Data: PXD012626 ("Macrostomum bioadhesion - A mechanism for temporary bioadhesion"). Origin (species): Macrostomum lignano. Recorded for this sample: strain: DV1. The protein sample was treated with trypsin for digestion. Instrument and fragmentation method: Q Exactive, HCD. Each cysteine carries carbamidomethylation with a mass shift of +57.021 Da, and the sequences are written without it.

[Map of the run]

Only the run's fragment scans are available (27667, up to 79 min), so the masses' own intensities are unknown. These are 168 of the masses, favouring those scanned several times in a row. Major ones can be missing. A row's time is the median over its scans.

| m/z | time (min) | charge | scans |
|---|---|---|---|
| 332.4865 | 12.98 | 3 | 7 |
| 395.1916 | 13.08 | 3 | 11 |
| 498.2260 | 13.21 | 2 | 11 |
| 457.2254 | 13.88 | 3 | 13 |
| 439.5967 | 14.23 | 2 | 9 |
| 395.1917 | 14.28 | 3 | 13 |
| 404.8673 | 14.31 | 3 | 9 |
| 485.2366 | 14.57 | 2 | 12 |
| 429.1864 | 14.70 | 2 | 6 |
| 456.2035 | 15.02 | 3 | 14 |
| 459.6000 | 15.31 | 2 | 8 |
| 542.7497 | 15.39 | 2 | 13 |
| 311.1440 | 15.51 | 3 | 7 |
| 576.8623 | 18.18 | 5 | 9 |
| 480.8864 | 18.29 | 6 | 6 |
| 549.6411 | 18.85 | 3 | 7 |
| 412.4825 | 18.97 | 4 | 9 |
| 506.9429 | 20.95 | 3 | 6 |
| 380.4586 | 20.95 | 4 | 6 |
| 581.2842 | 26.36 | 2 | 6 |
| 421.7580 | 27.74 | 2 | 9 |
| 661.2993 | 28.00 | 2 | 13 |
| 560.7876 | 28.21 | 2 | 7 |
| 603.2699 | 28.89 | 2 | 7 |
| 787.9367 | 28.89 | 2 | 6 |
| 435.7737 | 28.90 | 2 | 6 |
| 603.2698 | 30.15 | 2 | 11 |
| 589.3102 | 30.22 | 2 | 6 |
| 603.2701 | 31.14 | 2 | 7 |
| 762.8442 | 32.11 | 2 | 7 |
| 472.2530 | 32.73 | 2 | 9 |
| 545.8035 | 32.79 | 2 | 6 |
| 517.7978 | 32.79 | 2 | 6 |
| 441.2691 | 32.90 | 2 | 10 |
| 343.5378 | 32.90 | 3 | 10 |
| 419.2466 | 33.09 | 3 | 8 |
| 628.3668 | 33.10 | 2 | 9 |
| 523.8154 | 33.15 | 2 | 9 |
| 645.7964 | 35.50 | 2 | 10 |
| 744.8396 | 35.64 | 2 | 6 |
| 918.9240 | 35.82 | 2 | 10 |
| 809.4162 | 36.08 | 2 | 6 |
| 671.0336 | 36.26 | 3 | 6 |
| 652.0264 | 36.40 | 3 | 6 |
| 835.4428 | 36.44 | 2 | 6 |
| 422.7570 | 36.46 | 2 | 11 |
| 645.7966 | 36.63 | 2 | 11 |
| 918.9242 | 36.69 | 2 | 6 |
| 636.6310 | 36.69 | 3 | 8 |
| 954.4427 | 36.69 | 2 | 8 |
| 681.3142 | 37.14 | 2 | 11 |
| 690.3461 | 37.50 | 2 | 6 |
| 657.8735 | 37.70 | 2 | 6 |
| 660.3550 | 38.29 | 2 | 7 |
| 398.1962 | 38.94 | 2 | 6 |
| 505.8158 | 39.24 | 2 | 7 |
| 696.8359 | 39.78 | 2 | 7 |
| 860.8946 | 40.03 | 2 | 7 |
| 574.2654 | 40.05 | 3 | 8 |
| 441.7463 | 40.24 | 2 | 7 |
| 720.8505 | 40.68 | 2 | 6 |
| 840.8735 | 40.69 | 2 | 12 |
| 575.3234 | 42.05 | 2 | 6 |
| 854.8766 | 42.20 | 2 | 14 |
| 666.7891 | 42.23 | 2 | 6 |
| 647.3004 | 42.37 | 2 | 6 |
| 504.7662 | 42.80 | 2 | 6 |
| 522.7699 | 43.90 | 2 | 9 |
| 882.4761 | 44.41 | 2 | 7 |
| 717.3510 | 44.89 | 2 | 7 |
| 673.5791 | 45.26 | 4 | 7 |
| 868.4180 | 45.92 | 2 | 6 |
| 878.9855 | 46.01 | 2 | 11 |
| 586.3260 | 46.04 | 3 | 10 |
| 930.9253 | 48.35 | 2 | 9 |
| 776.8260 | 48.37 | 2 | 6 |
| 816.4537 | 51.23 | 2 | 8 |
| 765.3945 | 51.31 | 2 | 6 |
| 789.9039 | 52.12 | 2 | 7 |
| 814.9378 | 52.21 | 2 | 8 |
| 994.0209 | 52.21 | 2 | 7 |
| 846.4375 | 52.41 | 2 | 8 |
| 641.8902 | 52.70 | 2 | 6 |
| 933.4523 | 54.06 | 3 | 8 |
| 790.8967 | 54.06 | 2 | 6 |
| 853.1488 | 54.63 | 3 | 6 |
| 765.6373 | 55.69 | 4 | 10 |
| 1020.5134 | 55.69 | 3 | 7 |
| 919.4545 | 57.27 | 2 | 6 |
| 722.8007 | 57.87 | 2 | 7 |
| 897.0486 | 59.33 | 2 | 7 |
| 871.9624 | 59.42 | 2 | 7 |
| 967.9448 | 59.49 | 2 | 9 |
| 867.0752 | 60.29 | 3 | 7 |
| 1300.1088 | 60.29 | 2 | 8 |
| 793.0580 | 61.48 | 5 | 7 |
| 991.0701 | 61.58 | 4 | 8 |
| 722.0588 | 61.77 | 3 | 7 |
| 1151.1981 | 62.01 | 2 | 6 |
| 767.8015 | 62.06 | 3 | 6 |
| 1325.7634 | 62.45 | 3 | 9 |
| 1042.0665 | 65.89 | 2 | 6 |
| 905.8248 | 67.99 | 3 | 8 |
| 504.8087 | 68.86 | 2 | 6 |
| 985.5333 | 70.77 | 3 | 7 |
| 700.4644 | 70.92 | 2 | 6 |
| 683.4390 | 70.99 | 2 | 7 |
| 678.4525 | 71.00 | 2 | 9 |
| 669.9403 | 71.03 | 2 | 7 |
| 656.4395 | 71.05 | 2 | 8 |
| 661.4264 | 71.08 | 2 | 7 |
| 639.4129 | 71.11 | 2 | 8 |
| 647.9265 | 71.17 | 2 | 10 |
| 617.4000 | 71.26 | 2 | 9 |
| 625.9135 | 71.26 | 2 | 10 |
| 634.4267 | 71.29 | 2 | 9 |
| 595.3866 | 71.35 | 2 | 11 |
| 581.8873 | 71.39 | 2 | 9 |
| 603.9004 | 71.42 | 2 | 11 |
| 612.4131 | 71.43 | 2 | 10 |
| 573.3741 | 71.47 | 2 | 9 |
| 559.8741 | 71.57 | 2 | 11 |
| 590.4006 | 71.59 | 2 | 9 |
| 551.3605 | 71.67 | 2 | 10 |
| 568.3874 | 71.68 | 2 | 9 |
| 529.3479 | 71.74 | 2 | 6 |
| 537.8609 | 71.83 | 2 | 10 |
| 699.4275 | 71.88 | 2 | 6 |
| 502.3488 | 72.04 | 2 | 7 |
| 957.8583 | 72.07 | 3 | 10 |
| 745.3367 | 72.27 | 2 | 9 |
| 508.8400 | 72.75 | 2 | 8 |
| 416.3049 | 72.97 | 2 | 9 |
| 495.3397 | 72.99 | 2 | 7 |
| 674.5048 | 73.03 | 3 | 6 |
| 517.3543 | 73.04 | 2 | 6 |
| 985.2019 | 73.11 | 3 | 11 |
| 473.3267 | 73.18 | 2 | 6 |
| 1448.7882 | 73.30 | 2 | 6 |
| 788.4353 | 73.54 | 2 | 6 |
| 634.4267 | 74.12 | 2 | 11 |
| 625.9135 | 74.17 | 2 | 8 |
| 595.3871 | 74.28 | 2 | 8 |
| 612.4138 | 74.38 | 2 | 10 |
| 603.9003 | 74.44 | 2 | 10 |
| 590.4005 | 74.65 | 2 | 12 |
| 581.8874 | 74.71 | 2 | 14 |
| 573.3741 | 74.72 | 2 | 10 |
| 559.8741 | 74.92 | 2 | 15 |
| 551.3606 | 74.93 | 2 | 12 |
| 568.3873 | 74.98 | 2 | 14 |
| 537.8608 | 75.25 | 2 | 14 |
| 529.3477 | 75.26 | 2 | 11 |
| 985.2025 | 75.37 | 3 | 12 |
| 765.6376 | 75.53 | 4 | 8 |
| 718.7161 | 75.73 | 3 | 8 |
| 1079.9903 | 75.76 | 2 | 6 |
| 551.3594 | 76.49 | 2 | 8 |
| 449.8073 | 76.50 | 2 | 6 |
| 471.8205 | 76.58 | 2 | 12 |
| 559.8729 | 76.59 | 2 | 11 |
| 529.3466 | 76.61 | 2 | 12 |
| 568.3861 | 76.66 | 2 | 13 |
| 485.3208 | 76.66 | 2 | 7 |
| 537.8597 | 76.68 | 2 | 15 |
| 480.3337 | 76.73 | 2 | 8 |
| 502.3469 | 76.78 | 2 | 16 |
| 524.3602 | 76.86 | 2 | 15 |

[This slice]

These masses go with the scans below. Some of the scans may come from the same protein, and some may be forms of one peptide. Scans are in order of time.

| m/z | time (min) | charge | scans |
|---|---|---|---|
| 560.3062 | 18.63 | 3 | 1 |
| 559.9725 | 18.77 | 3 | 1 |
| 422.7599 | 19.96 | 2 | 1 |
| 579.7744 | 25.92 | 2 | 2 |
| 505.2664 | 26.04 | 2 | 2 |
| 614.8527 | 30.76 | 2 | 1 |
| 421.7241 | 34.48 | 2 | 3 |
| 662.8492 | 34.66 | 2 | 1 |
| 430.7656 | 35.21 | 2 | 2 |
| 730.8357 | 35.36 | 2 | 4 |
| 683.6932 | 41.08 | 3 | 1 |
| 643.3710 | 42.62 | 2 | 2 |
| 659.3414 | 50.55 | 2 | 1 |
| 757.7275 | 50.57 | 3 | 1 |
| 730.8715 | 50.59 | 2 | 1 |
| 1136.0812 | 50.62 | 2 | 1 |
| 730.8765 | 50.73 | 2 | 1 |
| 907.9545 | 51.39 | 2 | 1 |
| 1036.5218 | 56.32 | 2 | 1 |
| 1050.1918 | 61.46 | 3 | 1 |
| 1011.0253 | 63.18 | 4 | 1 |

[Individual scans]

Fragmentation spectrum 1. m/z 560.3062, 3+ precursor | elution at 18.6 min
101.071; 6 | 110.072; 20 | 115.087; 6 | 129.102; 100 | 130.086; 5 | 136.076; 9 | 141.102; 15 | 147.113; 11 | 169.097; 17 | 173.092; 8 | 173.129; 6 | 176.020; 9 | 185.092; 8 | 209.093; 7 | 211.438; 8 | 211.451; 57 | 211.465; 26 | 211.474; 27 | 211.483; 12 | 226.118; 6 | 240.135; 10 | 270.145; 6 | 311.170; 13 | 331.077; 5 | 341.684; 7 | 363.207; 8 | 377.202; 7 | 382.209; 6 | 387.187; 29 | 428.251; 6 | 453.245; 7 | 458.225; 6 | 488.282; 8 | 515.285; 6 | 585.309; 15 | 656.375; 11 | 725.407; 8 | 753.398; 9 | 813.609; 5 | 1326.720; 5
Peptide candidates: {"ATQRQPAPATPAAAAAGK isolated at M+1": "probable, 90%"}
From: Uncharacterized protein (BOX15_Mlig007915g1, A0A267H0X7)
Labelled peaks:
mz,ion
101.07,imm. Q
129.10,y(1)-H2O
130.09,y(1)-NH3
147.11,y(1)
173.09,b(2)
341.68,b(6)++
377.20,b(7)++
488.28,y(6)
585.31,b(5)
656.38,y(8)
725.41,a(7)
753.40,b(7)

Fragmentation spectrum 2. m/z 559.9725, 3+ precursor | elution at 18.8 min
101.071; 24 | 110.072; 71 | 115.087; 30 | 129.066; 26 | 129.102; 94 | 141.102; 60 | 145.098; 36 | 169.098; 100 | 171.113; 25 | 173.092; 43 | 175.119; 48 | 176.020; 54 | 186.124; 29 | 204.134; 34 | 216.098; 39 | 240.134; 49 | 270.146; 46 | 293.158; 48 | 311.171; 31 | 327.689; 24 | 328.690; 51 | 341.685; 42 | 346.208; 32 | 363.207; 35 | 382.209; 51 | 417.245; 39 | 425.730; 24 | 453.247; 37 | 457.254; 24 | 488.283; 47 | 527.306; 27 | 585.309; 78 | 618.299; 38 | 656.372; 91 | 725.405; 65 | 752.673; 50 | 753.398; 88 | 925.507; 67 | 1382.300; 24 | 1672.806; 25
Peptide candidates: {"ATQRQPAPATPAAAAAGK": "confident, 99%"}
From: Uncharacterized protein (BOX15_Mlig007915g1, A0A267H0X7)
Labelled peaks:
mz,ion
101.07,imm. Q
129.07,int AG
129.10,y(1)-H2O
141.10,int PA-CO
145.10,a(2)
169.10,int PA
173.09,b(2)
186.12,y(2)-H2O
204.13,y(2)
240.13,int APA
270.15,int PAT
293.16,b(5)++
311.17,int PAAA
328.69,y(8)++
341.69,b(6)++
346.21,y(4)
382.21,int PAAAA
417.25,y(5)
425.73,b(8)++
453.25,int PAAAAA
457.25,b(4)
488.28,y(6)
585.31,b(5)
656.37,y(8)
725.41,a(7)
753.40,b(7)
925.51,y(11)

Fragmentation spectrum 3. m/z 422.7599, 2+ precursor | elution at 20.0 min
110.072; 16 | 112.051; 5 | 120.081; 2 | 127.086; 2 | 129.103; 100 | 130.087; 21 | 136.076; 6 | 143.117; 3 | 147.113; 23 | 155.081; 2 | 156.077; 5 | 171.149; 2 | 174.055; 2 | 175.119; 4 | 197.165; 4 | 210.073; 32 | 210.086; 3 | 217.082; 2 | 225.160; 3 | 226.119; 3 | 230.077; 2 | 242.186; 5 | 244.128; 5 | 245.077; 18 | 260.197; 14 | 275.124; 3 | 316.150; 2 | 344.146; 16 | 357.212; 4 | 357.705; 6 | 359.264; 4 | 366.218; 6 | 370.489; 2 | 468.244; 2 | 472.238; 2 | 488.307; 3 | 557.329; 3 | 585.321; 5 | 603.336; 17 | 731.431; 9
Peptide candidates: {"LKDEVLK": "probable, 90%"}
From: Small ribosomal subunit protein uS5 (A0A1I8HXS2)
Labelled peaks:
mz,ion
129.10,y(1)-H2O
130.09,y(1)-NH3
147.11,y(1)
225.16,b(2)-NH3
242.19,b(2)
260.20,y(2)
344.15,int DEV
357.21,b(3)
357.71,y(6)-NH3++
359.26,y(3)
366.22,y(6)++
468.24,b(4)-H2O
472.24,int KDEV
488.31,y(4)
557.33,a(5)
585.32,b(5)
603.34,y(5)
731.43,y(6)

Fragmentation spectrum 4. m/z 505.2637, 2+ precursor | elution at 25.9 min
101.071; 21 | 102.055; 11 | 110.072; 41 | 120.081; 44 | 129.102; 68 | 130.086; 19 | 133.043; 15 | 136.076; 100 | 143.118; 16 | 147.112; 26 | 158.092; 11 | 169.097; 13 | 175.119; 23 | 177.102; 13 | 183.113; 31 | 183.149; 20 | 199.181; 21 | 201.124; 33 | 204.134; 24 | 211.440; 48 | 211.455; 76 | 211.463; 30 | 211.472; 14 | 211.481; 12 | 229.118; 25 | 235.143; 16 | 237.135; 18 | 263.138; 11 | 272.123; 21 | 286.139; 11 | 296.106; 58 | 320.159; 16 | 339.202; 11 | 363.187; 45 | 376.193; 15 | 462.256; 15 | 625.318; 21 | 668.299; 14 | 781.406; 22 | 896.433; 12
Peptide candidates: {"LDGVYVSEK": "confident, 99%"}
From: Cysteine protease (A0A1I8G4J3)
Labelled peaks:
mz,ion
102.06,imm. E
129.10,y(1)-H2O
130.09,y(1)-NH3
136.08,imm. Y
147.11,y(1)
201.12,a(2)
229.12,b(2)
272.12,int DGV
286.14,b(3)
320.16,int GVY
363.19,y(3)
462.26,y(4)
625.32,y(5)
781.41,y(7)
896.43,y(8)

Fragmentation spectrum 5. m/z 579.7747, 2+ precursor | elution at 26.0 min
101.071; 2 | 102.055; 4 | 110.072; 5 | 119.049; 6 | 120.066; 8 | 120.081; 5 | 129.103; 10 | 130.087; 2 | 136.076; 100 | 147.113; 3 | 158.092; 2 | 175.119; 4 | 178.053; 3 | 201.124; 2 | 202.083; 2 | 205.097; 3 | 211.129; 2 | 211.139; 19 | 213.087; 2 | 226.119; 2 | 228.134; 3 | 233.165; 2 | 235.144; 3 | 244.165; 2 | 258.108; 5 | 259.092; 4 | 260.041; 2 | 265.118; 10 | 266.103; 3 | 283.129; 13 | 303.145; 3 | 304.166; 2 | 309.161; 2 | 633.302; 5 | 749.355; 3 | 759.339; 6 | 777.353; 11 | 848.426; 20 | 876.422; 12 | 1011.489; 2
Peptide candidates: {"YRTPDGSVYT": "probable, 85%", "other": "unlikely, 15%"}
From: Uncharacterized protein (BOX15_Mlig007915g1, A0A267H0X7)
Labelled peaks:
mz,ion
102.06,y(1)-H2O
120.07,y(1)
136.08,imm. Y
213.09,int PD
265.12,y(2)-H2O
283.13,y(2)
303.15,b(2)-NH3
633.30,b(5)
749.36,a(7)
759.34,b(7)-H2O
777.35,b(7)
848.43,a(8)
876.42,b(8)

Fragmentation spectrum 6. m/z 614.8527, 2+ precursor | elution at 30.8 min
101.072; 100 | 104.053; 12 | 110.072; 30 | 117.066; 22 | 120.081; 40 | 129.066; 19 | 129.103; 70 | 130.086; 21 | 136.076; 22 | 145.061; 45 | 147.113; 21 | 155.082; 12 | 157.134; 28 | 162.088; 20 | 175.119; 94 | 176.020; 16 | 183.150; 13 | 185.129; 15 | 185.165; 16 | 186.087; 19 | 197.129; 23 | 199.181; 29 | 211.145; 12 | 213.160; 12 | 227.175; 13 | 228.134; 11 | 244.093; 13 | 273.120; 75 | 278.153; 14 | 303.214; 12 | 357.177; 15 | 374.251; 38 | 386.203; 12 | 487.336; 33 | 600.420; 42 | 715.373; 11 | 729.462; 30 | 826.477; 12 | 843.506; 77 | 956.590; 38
Peptide candidates: {"SGQLNELLAKR": "confident, 99%"}
From: nicotinamidase (A0A1I8JJI6)
Labelled peaks:
mz,ion
101.07,imm. Q
117.07,a(2)
145.06,b(2)
157.13,int LA-CO
175.12,y(1)
185.13,int LA
186.09,int GQ
199.18,int LL-CO
227.18,int LL
228.13,int LN
244.09,int NE
273.12,b(3)
303.21,y(2)
357.18,int LNE
374.25,y(3)
386.20,b(4)
487.34,y(4)
600.42,y(5)
729.46,y(6)
826.48,y(7)-NH3
843.51,y(7)
956.59,y(8)

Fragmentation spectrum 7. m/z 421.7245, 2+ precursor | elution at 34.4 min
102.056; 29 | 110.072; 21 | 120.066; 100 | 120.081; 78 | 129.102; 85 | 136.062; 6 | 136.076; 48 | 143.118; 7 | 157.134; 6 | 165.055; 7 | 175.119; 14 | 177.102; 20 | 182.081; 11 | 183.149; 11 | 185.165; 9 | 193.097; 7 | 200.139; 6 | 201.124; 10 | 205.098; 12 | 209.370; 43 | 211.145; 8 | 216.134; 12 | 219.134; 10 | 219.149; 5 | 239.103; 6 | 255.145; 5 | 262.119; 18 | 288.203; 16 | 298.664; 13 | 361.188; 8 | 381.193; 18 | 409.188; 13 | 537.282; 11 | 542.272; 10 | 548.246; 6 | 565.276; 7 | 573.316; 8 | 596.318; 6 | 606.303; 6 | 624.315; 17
Peptide candidates: {"SKGFGFVT": "possible, 55%", "other": "possible, 45%"}
From: Heterogeneous nuclear ribonucleoprotein A1 (A0A1I8G5D6), if the peptide is right
Labelled peaks:
mz,ion
102.06,y(1)-H2O
120.07,y(1)
120.08,imm. F
201.12,y(2)-H2O
216.13,b(2)
219.13,y(2)
255.15,b(3)-H2O
262.12,int GFG
409.19,int GFGF
596.32,a(6)
606.30,b(6)-H2O
624.32,b(6)

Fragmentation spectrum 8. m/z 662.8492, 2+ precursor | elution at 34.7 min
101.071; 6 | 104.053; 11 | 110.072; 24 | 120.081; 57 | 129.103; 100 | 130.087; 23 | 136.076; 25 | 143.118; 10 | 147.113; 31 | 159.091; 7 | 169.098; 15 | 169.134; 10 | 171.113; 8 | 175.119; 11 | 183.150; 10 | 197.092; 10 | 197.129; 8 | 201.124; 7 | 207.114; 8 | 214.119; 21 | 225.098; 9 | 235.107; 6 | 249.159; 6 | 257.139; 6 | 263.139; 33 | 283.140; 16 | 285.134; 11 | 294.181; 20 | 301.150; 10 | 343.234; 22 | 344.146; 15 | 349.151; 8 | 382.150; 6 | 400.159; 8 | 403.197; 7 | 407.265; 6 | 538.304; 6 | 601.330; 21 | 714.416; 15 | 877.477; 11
Peptide candidates: {"VNSFYIGSNPVK": "confident, 99%"}
From: RRM domain-containing protein (A0A1I8G7M4)
Labelled peaks:
mz,ion
120.08,imm. F
129.10,y(1)-H2O
130.09,y(1)-NH3
136.08,imm. Y
143.12,int IG-CO
147.11,y(1)
169.13,int PV-CO
171.11,int IG
197.09,b(2)-NH3
197.13,int PV
207.11,int SF-CO
214.12,b(2)
235.11,int SF
283.14,b(3)-H2O
301.15,b(3)
343.23,y(3)
349.15,int NSF
601.33,y(6)
714.42,y(7)
877.48,y(8)

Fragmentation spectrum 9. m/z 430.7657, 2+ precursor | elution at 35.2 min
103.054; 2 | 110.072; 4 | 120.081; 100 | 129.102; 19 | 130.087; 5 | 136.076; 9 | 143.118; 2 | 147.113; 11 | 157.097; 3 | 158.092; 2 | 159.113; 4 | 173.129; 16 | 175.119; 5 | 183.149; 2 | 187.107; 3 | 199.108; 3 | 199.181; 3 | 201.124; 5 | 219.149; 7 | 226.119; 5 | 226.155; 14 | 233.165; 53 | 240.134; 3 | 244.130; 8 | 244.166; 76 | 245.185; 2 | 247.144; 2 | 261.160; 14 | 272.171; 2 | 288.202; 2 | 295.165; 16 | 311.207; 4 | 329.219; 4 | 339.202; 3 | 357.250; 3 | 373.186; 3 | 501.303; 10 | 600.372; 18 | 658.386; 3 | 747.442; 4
Peptide candidates: {"LFVGSLPK": "confident, 99%"}
From: Heterogeneous nuclear ribonucleoprotein A1 (A0A1I8G5D6)
Labelled peaks:
mz,ion
120.08,imm. F
129.10,y(1)-H2O
130.09,y(1)-NH3
147.11,y(1)
157.10,int VG
173.13,int SL-CO
201.12,int SL
219.15,int FV-CO
226.12,int VGS-H2O
226.16,y(2)-H2O
233.17,a(2)
244.13,int VGS
244.17,y(2)
247.14,int FV
261.16,b(2)
357.25,y(3)
501.30,y(5)
600.37,y(6)
747.44,y(7)

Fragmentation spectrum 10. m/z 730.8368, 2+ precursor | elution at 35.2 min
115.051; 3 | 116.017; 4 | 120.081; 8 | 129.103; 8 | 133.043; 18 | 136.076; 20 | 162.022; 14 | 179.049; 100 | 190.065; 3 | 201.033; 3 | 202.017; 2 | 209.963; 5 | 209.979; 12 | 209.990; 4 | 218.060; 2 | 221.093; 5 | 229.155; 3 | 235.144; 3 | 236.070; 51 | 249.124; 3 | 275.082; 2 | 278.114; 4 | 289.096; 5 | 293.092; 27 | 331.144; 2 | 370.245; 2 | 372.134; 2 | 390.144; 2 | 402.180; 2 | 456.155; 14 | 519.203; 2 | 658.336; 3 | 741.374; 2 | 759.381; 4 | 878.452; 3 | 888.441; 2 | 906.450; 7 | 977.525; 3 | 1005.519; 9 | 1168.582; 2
Peptide candidates: no confident match

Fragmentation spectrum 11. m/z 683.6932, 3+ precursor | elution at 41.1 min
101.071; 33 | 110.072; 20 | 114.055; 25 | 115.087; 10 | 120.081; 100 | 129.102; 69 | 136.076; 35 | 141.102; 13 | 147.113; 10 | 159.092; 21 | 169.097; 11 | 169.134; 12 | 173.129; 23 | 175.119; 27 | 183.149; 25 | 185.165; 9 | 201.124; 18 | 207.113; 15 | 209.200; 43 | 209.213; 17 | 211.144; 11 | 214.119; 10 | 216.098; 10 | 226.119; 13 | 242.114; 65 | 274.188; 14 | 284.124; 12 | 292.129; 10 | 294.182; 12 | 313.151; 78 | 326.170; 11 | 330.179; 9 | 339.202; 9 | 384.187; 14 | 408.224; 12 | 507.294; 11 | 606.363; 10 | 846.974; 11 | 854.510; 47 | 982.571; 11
Peptide candidates: {"LSFSNKPIDPADSAVVNFK": "probable, 90%"}
From: RRM domain-containing protein (A0A1I8G7M4)
Labelled peaks:
mz,ion
120.08,imm. F
129.10,y(1)-H2O
147.11,y(1)
173.13,a(2)
201.12,b(2)
284.12,int DPA
294.18,y(2)
326.17,int PID
330.18,b(3)-H2O
339.20,y(6)++
408.22,y(3)
507.29,y(4)
606.36,y(5)

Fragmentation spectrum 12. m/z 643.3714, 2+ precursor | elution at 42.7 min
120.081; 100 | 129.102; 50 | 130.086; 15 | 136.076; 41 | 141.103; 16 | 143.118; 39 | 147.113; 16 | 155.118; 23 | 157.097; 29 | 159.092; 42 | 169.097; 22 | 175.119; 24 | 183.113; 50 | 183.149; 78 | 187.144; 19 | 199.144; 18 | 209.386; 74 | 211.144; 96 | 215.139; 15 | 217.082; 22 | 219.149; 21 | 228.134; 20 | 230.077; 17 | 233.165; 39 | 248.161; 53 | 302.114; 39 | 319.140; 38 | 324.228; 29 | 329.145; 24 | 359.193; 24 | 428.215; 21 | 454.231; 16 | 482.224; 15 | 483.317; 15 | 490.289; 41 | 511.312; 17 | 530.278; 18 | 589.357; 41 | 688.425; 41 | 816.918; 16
Peptide candidates: {"VGLNDVVVLETK": "confident, 99%"}
From: nicotinamidase (A0A1I8JJI6)
Labelled peaks:
mz,ion
129.10,a(2)
130.09,y(1)-NH3
147.11,y(1)
157.10,b(2)
248.16,y(2)
329.15,int NDV
359.19,y(3)-H2O
428.22,int NDVV
482.22,b(5)-NH3
490.29,y(4)
589.36,y(5)
688.43,y(6)

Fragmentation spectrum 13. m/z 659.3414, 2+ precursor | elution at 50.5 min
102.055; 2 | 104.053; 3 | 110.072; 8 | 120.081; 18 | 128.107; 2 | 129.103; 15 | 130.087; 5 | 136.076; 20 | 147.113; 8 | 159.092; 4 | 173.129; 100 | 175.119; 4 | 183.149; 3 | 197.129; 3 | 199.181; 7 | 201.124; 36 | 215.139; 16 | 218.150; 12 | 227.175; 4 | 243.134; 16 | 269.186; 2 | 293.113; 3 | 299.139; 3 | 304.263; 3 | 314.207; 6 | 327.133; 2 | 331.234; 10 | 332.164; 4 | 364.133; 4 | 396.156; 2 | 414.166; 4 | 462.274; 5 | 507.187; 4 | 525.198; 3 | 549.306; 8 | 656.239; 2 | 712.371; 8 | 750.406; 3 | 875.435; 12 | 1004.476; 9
Peptide candidates: {"SLIEYYSMLAK": "confident, 99%"}
From: Large ribosomal subunit protein eL30 (BOX15_Mlig031765g3, A0A267H548)
Labelled peaks:
mz,ion
102.06,imm. E
104.05,imm. M
129.10,y(1)-H2O
130.09,y(1)-NH3
136.08,imm. Y
147.11,y(1)
173.13,a(2)
199.18,int LI-CO
201.12,b(2)
215.14,int IE-CO
218.15,y(2)
227.18,int LI
243.13,int IE
293.11,int EY
299.14,int YY-CO
314.21,b(3)
327.13,int YY
331.23,y(3)
332.16,int SML
396.16,int YYS-H2O
414.17,int YYS
462.27,y(4)
549.31,y(5)
712.37,y(6)
875.44,y(7)
1004.48,y(8)

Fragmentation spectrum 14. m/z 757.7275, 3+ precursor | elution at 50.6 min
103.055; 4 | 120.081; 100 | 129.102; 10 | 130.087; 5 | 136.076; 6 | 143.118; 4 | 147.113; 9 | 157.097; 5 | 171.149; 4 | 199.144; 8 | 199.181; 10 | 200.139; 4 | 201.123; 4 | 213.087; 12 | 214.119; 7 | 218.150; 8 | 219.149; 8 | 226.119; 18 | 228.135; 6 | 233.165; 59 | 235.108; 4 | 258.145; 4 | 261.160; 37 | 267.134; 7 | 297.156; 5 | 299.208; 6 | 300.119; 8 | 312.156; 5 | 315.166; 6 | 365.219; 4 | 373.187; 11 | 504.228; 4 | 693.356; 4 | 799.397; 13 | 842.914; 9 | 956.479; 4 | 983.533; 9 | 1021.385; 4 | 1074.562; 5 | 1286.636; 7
Peptide candidates: {"IFVGGLSPDVSTDGLREYFAK": "confident, 99%"}
From: Heterogeneous nuclear ribonucleoprotein A1 (A0A1I8G5D6)
Labelled peaks:
mz,ion
120.08,imm. F
129.10,y(1)-H2O
130.09,y(1)-NH3
136.08,imm. Y
147.11,y(1)
157.10,int VG
200.14,y(2)-H2O
201.12,y(2)-NH3
213.09,int PD
214.12,int VGG
218.15,y(2)
228.14,int GGL
233.17,a(2)
258.15,int GLS
261.16,b(2)
300.12,int SPD
312.16,int PDV
315.17,int GGLS
365.22,y(3)
693.36,y(12)++
799.40,y(14)++
842.91,y(15)++
956.48,y(18)++
983.53,y(8)
1286.64,y(11)

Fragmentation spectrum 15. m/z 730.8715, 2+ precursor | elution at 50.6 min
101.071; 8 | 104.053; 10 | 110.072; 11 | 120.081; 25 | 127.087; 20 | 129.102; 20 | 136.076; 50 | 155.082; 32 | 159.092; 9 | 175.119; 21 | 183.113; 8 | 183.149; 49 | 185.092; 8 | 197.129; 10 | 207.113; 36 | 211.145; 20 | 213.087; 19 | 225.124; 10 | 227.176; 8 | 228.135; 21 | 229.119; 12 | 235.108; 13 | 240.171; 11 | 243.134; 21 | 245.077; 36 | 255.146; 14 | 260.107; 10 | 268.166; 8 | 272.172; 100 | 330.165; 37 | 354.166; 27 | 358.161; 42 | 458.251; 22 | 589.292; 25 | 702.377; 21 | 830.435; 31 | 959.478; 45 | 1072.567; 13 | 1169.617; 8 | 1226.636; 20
Peptide candidates: {"AYGPIEQIMWPR": "confident, 99%"}
From: nicotinamidase (A0A1I8JJI6)
Labelled peaks:
mz,ion
101.07,imm. Q
104.05,imm. M
127.09,int GP-CO
136.08,imm. Y
155.08,int GP
159.09,imm. W
175.12,y(1)
183.15,int PI-CO
207.11,a(2)
211.15,int PI
225.12,int IE-H2O
235.11,b(2)
243.13,int IE
255.15,y(2)-NH3
268.17,int GPI
272.17,y(2)
458.25,y(3)
589.29,y(4)
702.38,y(5)
830.44,y(6)
959.48,y(7)
1072.57,y(8)
1169.62,y(9)
1226.64,y(10)

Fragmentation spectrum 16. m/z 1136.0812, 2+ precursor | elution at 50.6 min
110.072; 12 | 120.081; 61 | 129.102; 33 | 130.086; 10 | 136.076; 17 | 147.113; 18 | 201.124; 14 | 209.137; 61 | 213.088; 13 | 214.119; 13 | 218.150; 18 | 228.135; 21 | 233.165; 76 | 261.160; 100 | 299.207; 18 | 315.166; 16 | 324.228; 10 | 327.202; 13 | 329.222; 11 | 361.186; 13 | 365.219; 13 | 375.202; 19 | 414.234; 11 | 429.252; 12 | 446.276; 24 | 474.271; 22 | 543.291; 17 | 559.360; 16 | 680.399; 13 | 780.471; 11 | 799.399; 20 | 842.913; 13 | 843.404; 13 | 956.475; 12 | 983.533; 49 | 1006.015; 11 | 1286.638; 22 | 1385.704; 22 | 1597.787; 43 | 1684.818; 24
Same neutral mass as scan 14, in a different charge state and at about the same time. The peaks in common include scan 14's y(1), y(2), y(3), y(8), y(11), y(14)++, y(15)++ and y(18)++.
Peptide candidates: {"IFVGGLSPDVSTDGLREYFAK": "confident, 99%"}
From: Heterogeneous nuclear ribonucleoprotein A1 (A0A1I8G5D6)
Labelled peaks:
mz,ion
120.08,imm. F
129.10,y(1)-H2O
130.09,y(1)-NH3
136.08,imm. Y
147.11,y(1)
201.12,y(2)-NH3
213.09,int PD
214.12,int VGG
218.15,y(2)
228.14,int GGL
233.17,a(2)
261.16,b(2)
315.17,int GGLS
327.20,int VGGL
361.19,int FVGG
365.22,y(3)
446.28,a(5)
474.27,b(5)
799.40,y(14)++
842.91,y(15)++
956.48,y(18)++
983.53,y(8)
1006.02,y(19)++
1286.64,y(11)
1385.70,y(12)
1597.79,y(14)
1684.82,y(15)

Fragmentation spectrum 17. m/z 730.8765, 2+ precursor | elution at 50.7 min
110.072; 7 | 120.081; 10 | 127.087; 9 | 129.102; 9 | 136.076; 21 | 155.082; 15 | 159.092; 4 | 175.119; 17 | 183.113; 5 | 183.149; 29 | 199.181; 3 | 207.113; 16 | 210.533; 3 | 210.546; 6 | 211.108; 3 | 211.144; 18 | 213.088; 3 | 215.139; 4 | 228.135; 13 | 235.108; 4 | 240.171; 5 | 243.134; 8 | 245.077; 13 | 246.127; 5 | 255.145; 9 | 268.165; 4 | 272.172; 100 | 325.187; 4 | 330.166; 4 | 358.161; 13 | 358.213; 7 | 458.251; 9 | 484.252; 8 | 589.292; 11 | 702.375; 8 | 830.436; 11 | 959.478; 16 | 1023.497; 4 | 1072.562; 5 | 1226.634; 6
The same precursor as scan 15 and at about the same time. Shared peaks include scan 15's y(2), y(3), y(4), y(5), y(6), y(7), y(8) and y(10).
Peptide candidates: {"AYGPIEQIMWPR": "probable, 90%"}
From: nicotinamidase (A0A1I8JJI6)
Labelled peaks:
mz,ion
127.09,int GP-CO
136.08,imm. Y
155.08,int GP
159.09,imm. W
175.12,y(1)
183.15,int PI-CO
207.11,a(2)
211.14,int PI
215.14,int IE-CO
235.11,b(2)
243.13,int IE
255.15,y(2)-NH3
268.17,int GPI
272.17,y(2)
458.25,y(3)
484.25,b(5)-H2O
589.29,y(4)
702.38,y(5)
830.44,y(6)
959.48,y(7)
1072.56,y(8)
1226.63,y(10)

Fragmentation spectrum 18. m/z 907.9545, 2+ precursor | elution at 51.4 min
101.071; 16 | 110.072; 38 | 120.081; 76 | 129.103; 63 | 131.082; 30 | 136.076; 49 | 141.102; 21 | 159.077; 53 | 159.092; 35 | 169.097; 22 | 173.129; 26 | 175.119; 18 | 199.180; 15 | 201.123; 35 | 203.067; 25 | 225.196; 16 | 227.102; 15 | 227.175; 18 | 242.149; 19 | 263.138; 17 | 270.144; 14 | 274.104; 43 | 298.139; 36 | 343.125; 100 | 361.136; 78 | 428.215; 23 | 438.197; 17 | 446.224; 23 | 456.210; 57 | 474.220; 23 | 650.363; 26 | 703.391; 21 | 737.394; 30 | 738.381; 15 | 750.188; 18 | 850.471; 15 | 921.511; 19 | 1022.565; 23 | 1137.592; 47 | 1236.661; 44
Peptide candidates: {"KGHDLVLASTCICGQR": "likely, 65%", "other": "unlikely, 35%"}
From: PHD-type domain-containing protein (BOX15_Mlig007761g1, A0A267GK20), if the peptide is right
Labelled peaks:
mz,ion
101.07,imm. Q
110.07,imm. H
169.10,b(2)-NH3
175.12,y(1)
650.36,b(6)
921.51,b(9)
1022.57,b(10)

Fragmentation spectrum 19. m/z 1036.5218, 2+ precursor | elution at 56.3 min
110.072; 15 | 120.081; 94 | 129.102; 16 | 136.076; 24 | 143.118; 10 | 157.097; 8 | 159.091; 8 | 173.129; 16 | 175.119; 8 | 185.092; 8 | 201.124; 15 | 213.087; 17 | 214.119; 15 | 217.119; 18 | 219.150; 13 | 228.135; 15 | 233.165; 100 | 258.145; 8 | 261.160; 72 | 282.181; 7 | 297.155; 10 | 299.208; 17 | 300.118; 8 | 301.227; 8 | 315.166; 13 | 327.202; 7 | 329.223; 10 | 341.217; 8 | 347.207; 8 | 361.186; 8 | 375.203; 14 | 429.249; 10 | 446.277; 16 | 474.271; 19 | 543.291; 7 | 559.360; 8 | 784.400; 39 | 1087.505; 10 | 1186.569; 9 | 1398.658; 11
Compared with scan 16, this peptide measures about 199.12 Da lighter. Recurring here: scan 16's b(2) and b(5). Moved by the same mass: that scan's y(8) to 784.40 (y(6) here), y(11) to 1087.51 (y(9) here), y(12) to 1186.57 (y(10) here), y(14) to 1398.66 (y(12) here).
Peptide candidates: {"IFVGGLSPDVSTDGLREYF": "probable, 90%"}
From: Heterogeneous nuclear ribonucleoprotein A1 (A0A1I8G5D6)
Labelled peaks:
mz,ion
120.08,imm. F
129.10,int VG-CO
136.08,imm. Y
157.10,int VG
173.13,int LS-CO
185.09,int SP
201.12,int LS
213.09,int PD
214.12,int VGG
228.14,int GGL
233.17,a(2)
258.15,int GLS
261.16,b(2)
300.12,int SPD
315.17,int GGLS
327.20,int VGGL
361.19,int FVGG
446.28,a(5)
474.27,b(5)
784.40,y(6)
1087.51,y(9)
1186.57,y(10)
1398.66,y(12)

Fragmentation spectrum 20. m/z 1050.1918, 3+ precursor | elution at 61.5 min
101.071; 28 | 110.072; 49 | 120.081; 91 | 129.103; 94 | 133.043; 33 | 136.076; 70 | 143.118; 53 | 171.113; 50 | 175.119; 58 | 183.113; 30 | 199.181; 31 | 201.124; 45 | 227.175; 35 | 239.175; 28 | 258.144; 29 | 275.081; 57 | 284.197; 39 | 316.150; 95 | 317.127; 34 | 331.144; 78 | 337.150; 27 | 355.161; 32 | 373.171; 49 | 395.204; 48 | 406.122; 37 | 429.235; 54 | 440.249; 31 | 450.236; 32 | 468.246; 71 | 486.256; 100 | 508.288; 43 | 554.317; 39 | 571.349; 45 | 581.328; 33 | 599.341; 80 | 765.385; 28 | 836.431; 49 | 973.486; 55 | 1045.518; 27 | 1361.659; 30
Peptide candidates: {"LGISDLIVCGLATDVCVGSTAAHAQELGYR isolated at M+2": "probable, 90%"}
From: nicotinamidase (A0A1I8JJI6)
Labelled peaks:
mz,ion
101.07,imm. Q
110.07,imm. H
133.04,imm. C(cam)
136.08,imm. Y
143.12,a(2)
171.11,b(2)
175.12,y(1)
183.11,int IS-H2O
199.18,int LI-CO
201.12,int IS
227.18,int LI
258.14,int GIS
284.20,b(3)
316.15,int ISD
317.13,int VCG
331.14,int CGL
373.17,int GISD
395.20,y(3)
429.24,int ISDL
468.25,b(5)-H2O
486.26,b(5)
508.29,y(4)
571.35,a(6)
581.33,b(6)-H2O
599.34,b(6)
765.39,y(6)
836.43,y(7)
973.49,y(8)

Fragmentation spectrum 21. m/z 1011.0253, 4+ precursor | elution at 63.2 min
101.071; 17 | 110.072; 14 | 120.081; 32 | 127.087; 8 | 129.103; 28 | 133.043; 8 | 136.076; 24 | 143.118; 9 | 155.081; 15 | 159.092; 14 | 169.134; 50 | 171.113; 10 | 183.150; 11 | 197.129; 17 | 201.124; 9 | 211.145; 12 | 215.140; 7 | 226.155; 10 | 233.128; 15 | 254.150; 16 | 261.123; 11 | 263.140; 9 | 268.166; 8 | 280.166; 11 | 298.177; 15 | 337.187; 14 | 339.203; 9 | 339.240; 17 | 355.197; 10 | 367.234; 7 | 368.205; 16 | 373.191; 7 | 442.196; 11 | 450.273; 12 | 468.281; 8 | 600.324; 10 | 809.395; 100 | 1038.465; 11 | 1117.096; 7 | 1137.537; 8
Peptide candidates: no confident match

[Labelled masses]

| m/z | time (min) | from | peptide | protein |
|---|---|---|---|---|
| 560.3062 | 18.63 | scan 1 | ATQRQPAPATPAAAAAGK isolated at M+1 | Uncharacterized protein (A0A267H0X7) |
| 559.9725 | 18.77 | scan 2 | ATQRQPAPATPAAAAAGK | Uncharacterized protein (A0A267H0X7) |
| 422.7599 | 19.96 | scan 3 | LKDEVLK | Small ribosomal subunit protein uS5 (A0A1I8HXS2) |
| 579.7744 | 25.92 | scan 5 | YRTPDGSVYT | Uncharacterized protein (A0A267H0X7) |
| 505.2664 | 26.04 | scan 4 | LDGVYVSEK | Cysteine protease (A0A1I8G4J3) |
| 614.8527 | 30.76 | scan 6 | SGQLNELLAKR | nicotinamidase (A0A1I8JJI6) |
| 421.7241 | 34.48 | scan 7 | SKGFGFVT (uncertain) | Heterogeneous nuclear ribonucleoprotein A1 (A0A1I8G5D6), if the peptide is right |
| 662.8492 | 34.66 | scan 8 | VNSFYIGSNPVK | RRM domain-containing protein (A0A1I8G7M4) |
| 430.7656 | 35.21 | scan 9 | LFVGSLPK | Heterogeneous nuclear ribonucleoprotein A1 (A0A1I8G5D6) |
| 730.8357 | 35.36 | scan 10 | unassigned | - |
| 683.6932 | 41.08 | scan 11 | LSFSNKPIDPADSAVVNFK | RRM domain-containing protein (A0A1I8G7M4) |
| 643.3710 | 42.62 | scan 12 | VGLNDVVVLETK | nicotinamidase (A0A1I8JJI6) |
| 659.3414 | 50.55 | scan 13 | SLIEYYSMLAK | Large ribosomal subunit protein eL30 (A0A267H548) |
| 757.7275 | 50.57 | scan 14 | IFVGGLSPDVSTDGLREYFAK | Heterogeneous nuclear ribonucleoprotein A1 (A0A1I8G5D6) |
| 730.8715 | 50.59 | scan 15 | AYGPIEQIMWPR | nicotinamidase (A0A1I8JJI6) |
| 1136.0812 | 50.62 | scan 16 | IFVGGLSPDVSTDGLREYFAK | Heterogeneous nuclear ribonucleoprotein A1 (A0A1I8G5D6) |
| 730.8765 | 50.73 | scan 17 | AYGPIEQIMWPR | nicotinamidase (A0A1I8JJI6) |
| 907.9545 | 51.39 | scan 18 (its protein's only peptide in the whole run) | KGHDLVLASTCICGQR (uncertain) | PHD-type domain-containing protein (A0A267GK20), if the peptide is right (rests on one peptide) |
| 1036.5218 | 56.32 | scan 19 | IFVGGLSPDVSTDGLREYF | Heterogeneous nuclear ribonucleoprotein A1 (A0A1I8G5D6) |
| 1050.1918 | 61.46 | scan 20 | LGISDLIVCGLATDVCVGSTAAHAQELGYR isolated at M+2 | nicotinamidase (A0A1I8JJI6) |
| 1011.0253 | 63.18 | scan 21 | unassigned | - |

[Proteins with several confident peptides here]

- Scans 1, 2 and 5: 2 peptides of Uncharacterized protein (BOX15_Mlig007915g1, A0A267H0X7). These scans cover residues 168-185 and 220-229 of its 237 residues.
- Scans 6, 12, 15, 17 and 20: 4 peptides of nicotinamidase (A0A1I8JJI6). These scans cover residues 178-201, 257-286 and 319-329 of its 351 residues.
- Scans 8 and 11: 2 peptides of RRM domain-containing protein (A0A1I8G7M4). These scans cover residues 74-85 and 514-532 of its 792 residues.
- Scans 9, 14, 16 and 19: 3 peptides of Heterogeneous nuclear ribonucleoprotein A1 (A0A1I8G5D6). These scans cover residues 401-421 and 492-499 of its 651 residues. Scan 7 may belong here too.